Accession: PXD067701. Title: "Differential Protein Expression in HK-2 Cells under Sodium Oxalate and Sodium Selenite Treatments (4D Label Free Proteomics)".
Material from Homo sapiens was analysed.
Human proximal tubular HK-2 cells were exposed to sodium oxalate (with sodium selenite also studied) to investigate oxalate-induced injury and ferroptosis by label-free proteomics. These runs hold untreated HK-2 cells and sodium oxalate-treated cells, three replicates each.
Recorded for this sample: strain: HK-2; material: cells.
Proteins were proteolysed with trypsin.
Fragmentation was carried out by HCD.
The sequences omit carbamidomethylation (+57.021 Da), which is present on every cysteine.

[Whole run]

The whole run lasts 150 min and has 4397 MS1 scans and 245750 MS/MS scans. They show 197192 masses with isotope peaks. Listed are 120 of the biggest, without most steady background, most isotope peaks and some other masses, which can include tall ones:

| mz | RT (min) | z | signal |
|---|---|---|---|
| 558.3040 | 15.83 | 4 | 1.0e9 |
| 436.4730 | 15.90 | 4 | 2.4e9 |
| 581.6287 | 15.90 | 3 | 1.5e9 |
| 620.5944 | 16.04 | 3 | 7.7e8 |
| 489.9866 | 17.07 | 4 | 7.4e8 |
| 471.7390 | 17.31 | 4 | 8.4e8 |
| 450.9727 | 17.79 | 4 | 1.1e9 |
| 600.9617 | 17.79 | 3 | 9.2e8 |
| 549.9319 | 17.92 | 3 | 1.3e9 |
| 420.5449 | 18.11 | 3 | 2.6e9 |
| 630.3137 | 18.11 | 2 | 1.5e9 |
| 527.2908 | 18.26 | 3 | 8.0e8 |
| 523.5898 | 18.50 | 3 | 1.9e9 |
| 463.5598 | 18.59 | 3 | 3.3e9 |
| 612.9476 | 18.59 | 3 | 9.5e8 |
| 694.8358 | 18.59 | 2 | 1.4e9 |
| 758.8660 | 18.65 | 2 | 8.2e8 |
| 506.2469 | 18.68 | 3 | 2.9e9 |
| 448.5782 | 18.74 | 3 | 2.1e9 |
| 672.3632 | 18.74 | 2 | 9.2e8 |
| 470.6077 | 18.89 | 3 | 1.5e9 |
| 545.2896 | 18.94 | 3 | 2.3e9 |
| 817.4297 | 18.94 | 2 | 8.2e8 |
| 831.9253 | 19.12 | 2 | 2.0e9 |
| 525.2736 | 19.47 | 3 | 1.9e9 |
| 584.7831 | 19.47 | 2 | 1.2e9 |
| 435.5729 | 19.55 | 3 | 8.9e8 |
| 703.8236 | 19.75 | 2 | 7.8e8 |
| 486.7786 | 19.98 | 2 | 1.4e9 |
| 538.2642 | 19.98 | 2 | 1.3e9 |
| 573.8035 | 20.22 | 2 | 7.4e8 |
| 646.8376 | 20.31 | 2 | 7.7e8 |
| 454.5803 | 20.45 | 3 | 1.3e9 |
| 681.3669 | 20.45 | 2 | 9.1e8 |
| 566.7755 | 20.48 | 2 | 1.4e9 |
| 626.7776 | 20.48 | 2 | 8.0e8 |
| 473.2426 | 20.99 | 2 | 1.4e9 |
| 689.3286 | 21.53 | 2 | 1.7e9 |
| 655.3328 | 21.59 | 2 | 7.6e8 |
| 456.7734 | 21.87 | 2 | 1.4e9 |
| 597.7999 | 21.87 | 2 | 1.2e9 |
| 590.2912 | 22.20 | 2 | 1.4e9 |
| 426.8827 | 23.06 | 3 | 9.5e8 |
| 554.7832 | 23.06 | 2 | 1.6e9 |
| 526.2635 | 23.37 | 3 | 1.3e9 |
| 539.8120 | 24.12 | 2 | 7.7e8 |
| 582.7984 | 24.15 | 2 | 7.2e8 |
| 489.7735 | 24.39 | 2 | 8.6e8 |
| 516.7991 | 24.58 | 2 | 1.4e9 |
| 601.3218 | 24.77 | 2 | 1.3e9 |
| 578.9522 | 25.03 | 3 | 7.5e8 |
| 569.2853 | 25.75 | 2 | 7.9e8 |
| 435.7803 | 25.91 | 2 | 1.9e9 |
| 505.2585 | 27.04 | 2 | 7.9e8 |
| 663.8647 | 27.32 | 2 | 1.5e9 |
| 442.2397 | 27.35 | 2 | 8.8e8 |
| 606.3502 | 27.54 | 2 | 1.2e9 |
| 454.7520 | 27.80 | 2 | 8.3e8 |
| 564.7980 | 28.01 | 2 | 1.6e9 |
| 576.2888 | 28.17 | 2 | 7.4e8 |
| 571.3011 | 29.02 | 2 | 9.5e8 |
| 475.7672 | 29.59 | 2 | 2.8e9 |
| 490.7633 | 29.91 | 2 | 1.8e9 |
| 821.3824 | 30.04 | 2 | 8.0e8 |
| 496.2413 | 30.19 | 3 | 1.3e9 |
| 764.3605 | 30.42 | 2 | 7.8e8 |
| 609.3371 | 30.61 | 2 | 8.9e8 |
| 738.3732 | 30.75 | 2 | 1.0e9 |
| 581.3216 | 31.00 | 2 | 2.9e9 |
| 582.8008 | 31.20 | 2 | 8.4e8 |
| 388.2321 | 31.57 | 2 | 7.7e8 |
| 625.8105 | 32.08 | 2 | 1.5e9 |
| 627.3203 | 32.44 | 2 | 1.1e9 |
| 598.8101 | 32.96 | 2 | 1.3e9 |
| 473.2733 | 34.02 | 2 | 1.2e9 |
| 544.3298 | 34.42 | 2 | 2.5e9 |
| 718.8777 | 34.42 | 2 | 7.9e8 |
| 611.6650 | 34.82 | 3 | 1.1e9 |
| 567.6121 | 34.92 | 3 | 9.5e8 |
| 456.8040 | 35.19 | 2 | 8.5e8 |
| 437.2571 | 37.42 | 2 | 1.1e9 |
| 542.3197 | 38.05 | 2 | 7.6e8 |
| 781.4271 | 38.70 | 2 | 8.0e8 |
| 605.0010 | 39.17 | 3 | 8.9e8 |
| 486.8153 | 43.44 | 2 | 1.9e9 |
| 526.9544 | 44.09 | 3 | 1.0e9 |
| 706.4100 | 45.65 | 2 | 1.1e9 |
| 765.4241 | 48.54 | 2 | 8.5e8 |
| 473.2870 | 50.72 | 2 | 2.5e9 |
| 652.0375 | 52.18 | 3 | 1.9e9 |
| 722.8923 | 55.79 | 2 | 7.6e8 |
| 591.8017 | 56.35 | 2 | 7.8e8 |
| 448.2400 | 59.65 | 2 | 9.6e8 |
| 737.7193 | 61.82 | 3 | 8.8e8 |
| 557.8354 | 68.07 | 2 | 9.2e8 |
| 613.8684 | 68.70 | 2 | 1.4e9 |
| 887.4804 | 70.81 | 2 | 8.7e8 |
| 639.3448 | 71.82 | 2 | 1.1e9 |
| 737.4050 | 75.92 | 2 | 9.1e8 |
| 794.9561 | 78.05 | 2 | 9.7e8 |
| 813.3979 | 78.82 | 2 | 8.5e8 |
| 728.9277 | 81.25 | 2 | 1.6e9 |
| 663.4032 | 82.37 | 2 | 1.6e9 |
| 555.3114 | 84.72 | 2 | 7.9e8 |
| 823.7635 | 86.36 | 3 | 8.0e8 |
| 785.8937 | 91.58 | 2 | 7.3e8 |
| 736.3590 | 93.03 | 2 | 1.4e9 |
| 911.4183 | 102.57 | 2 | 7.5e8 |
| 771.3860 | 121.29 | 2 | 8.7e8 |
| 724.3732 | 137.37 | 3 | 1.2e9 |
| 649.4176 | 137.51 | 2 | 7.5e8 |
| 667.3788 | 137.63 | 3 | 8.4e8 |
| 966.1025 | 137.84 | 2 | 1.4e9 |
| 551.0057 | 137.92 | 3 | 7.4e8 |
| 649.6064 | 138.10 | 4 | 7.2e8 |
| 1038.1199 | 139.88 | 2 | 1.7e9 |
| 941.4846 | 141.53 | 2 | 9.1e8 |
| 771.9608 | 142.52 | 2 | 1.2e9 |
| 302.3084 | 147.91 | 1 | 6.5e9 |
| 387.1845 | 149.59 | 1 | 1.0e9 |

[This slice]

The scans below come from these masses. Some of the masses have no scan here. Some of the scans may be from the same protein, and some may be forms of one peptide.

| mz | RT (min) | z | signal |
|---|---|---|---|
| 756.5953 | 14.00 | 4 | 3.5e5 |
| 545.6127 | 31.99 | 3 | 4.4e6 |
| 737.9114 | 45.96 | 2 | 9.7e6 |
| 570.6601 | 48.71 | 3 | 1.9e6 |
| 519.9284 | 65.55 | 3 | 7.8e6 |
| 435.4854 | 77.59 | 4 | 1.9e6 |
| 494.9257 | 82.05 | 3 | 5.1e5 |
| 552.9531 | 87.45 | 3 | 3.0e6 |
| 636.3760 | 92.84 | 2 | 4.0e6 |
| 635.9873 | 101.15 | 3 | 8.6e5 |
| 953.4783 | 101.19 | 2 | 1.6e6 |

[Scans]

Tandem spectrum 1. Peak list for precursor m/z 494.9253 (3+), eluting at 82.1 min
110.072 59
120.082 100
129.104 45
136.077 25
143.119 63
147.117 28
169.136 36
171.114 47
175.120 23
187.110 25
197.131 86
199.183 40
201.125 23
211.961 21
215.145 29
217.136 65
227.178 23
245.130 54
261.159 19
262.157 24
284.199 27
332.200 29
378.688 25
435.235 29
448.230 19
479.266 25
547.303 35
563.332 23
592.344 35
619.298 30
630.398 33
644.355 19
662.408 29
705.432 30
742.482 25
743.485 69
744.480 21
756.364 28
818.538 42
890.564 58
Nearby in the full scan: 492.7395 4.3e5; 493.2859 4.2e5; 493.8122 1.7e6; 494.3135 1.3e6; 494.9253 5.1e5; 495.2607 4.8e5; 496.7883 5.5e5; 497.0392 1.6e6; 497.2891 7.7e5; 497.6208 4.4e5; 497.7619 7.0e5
Ranking:
1. ELEEILHDLESR [60%]
Ions assigned:
110.072 → H immonium
175.120 → y1+
245.130 → y2-NH3+
262.157 → y2+
378.688 → y6++
435.235 → y7++
619.298 → y5+
756.364 → y6+

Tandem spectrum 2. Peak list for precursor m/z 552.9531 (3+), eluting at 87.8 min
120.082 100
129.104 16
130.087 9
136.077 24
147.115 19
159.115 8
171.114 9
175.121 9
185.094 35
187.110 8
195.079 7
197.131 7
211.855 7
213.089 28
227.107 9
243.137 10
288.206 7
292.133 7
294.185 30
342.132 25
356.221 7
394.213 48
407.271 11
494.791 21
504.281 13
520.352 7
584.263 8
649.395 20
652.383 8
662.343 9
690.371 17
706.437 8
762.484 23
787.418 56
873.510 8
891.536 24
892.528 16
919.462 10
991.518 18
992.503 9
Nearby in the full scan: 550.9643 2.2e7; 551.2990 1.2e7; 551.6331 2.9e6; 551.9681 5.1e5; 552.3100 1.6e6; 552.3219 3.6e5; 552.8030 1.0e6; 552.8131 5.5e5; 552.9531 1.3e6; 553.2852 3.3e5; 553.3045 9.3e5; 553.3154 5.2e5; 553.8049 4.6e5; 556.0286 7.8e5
Ranking:
1. VSFYQLSHFLQCK [90%]
Ions assigned:
120.082 → F immonium
130.087 → y1-NH3+
136.077 → Y immonium
147.115 → y1+
159.115 → a2+
187.110 → b2+
919.462 → y7+

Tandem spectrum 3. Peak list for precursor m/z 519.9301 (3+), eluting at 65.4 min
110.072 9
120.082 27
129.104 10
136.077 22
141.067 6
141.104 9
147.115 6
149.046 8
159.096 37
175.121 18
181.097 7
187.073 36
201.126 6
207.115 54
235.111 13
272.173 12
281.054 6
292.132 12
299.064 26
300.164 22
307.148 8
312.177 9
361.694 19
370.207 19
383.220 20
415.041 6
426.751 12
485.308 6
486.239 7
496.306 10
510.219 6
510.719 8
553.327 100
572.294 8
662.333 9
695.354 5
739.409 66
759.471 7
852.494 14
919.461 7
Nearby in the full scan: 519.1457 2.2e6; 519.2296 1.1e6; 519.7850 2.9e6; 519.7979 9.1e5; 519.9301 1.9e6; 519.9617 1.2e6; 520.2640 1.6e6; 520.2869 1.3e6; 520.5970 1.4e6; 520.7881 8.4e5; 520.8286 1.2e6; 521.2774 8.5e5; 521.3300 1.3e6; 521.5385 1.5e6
Ranking:
1. SFYQLSHFLQCK [70%]
Ions assigned:
110.072 → H immonium
120.082 → F immonium
129.104 → y1-H2O+
136.077 → Y immonium
147.115 → y1+
207.115 → a2+
235.111 → b2+
307.148 → y2+
572.294 → y9-NH3++
662.333 → y10++
695.354 → y5+
919.461 → y7+

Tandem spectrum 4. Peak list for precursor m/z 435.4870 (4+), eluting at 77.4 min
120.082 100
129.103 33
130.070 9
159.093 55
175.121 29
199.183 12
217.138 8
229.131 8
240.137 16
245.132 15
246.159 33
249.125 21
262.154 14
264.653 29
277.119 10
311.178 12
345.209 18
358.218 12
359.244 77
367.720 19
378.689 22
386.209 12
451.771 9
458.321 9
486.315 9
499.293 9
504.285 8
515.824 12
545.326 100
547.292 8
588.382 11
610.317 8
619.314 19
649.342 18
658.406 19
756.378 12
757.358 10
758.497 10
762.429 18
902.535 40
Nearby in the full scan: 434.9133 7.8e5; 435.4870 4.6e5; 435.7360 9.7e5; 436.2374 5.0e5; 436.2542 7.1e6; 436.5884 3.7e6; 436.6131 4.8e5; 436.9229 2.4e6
Ranking:
1. KQELEEILHDLESR [99%]
Ions assigned:
120.082 → b2-H2O++
175.121 → y1+
240.137 → b2-NH3+
245.132 → y2-NH3+
262.154 → y2+
358.218 → a3+
378.689 → y6++
386.209 → b3+
499.293 → b4+
504.285 → y4+
547.292 → y9-H2O++
619.314 → y5+
756.378 → y6+

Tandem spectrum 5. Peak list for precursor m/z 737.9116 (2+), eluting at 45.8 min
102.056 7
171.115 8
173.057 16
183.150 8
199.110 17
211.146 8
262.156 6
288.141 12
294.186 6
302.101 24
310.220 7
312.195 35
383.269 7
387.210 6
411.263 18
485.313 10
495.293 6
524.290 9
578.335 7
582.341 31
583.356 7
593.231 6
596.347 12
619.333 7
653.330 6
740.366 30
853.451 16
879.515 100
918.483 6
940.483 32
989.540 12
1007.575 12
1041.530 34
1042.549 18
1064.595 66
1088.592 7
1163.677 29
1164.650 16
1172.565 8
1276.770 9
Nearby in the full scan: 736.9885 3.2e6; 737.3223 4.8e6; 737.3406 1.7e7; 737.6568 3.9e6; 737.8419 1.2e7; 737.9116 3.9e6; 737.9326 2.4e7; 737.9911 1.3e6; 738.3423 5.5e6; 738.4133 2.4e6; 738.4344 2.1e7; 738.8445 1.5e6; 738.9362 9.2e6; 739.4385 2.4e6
Ranking:
1. MGVVVATGVNTEIGK [85%]
Ions assigned:
102.056 → E immonium
288.141 → b3+
387.210 → b4+
989.540 → y10+
1088.592 → y11+

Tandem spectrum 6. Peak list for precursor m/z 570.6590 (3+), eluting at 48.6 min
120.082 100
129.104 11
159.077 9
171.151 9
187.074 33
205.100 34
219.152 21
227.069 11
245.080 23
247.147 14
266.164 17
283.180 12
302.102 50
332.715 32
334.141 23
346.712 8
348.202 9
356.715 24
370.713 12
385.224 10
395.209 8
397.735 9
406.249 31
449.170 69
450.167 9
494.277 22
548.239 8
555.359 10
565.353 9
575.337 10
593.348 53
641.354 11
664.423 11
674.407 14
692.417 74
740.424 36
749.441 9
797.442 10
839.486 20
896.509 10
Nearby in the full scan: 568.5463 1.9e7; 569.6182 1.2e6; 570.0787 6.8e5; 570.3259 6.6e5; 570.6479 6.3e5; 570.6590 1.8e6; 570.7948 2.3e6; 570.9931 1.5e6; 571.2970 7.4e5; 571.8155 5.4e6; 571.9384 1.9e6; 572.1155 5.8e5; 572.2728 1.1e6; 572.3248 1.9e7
Ranking: no reliable match

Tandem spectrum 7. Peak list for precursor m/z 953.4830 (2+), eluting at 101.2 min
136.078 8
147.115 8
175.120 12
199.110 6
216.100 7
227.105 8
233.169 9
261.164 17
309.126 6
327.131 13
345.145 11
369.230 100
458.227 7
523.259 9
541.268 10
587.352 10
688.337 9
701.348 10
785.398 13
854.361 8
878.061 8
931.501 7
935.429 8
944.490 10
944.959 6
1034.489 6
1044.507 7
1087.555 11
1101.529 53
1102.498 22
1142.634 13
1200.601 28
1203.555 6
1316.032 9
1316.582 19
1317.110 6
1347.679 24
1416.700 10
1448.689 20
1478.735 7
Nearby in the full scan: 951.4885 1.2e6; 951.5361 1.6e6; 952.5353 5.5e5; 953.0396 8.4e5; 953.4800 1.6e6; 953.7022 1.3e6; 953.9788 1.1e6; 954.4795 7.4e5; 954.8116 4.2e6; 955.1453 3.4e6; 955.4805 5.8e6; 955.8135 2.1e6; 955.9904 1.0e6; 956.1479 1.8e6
Ranking:
1. ETNLTFVGCVGMLDPPR [90%]
Ions assigned:
175.120 → y1+
216.100 → int TN
327.131 → b3-H2O+
345.145 → b3+
369.230 → y3+
458.227 → b4+
541.268 → b5-H2O+
688.337 → b6-H2O+
785.398 → y7+
944.959 → p-NH3++
1044.507 → y9+
1101.529 → y10+
1200.601 → y11+
1347.679 → y12+
1448.689 → y13+

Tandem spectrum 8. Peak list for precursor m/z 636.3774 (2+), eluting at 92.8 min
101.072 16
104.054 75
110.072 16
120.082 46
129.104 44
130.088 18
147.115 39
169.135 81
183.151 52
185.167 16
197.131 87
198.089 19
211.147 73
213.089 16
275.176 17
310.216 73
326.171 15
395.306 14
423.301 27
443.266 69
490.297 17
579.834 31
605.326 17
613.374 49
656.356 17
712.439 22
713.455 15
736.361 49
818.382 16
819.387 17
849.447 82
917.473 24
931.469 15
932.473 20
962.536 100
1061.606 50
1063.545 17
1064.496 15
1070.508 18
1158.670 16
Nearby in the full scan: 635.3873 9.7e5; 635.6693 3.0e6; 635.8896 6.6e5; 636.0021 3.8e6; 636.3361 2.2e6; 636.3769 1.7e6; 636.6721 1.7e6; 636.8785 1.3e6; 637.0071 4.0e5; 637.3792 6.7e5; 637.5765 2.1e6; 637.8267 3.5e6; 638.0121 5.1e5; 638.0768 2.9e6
Ranking:
1. LPVILMDETLK [99%]
Ions assigned:
104.054 → M immonium
129.104 → y1-H2O+
130.088 → y1-NH3+
147.115 → y1+
169.135 → int PV-CO
183.151 → a2+
197.131 → int PV
211.147 → b2+
310.216 → b3+
395.306 → a4+
423.301 → b4+
490.297 → y4+
579.834 → y10++
605.326 → y5+
736.361 → y6+
849.447 → y7+
962.536 → y8+
1061.606 → y9+
1158.670 → y10+

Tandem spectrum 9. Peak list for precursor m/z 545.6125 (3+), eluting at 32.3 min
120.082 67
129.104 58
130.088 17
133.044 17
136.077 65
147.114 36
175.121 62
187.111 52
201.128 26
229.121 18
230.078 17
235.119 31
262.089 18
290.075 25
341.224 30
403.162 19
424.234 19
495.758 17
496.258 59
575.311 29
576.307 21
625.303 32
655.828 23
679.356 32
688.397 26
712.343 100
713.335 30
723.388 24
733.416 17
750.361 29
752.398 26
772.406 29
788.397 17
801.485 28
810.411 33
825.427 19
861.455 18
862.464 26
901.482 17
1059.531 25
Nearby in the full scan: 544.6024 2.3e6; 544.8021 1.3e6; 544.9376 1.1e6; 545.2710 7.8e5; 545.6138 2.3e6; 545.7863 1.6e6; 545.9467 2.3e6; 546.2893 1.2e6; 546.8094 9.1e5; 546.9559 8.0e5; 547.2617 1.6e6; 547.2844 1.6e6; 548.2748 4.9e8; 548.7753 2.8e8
Ranking:
1. MPPHIYAISESAYR [90%]
Ions assigned:
136.077 → Y immonium
175.121 → y1+
496.258 → y4+
576.307 → b5+
625.303 → y5+
712.343 → y6+
752.398 → y13++
810.411 → b7+
825.427 → y7+
1059.531 → y9+

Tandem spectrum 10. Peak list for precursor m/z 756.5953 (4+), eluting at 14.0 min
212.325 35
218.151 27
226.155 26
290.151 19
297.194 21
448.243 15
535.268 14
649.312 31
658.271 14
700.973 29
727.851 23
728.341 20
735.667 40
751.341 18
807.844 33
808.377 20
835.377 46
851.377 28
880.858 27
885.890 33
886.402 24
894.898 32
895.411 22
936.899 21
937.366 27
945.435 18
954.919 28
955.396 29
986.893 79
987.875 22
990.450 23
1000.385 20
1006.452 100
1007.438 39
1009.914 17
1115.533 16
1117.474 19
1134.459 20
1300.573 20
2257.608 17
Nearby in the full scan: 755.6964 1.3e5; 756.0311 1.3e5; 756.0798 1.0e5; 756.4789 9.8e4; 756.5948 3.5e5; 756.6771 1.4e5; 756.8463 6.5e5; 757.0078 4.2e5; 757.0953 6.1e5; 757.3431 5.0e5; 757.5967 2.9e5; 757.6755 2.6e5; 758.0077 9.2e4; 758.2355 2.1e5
Ranking:
1. KSPCAGSTSLSHSPGCSSTQGNGENSTEAK [90%]
Ions assigned:
218.151 → y2+
448.243 → y4+
535.268 → y5+
649.312 → y6+
727.851 → b15++
807.844 → b16++
835.377 → y8+
851.377 → b17++
885.890 → b18-H2O++
894.898 → b18++
936.899 → b19-NH3++
1006.452 → y10+
1117.474 → y11-NH3+
1300.573 → b13+

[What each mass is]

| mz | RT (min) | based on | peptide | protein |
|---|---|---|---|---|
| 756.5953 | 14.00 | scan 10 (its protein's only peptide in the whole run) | KSPCAGSTSLSHSPGCSSTQGNGENSTEAK | LCOR (rests on one peptide) |
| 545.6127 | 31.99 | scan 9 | MPPHIYAISESAYR | MYH10 |
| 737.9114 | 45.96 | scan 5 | MGVVVATGVNTEIGK | ATP2A2 |
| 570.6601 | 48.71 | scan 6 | no label | - |
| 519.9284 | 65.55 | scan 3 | SFYQLSHFLQCK (uncertain) | ATP2A2, if the peptide is right |
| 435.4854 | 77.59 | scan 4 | KQELEEILHDLESR | MYH10 |
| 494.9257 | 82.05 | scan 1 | ELEEILHDLESR (uncertain) | MYH10, if the peptide is right |
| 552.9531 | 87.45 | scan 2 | VSFYQLSHFLQCK | ATP2A2 |
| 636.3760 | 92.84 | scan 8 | LPVILMDETLK | ATP2A2 |
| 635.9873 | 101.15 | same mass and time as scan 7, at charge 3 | ETNLTFVGCVGMLDPPR | ATP2A2 |
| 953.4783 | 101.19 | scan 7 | ETNLTFVGCVGMLDPPR | ATP2A2 |

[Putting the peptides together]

- Scans 2, 5, 7 and 8: 4 peptides of Sarcoplasmic/endoplasmic reticulum calcium ATPase 2 (ATP2A2, P16615). These scans cover residues 220-234, 587-603, 864-876 and 974-984 of its 1042 residues. Scan 3 may belong here too.
- Scans 4 and 9: 2 peptides of Myosin-10 (MYH10, P35580). These scans cover residues 150-163 and 917-930 of its 1976 residues. Scan 1 may belong here too.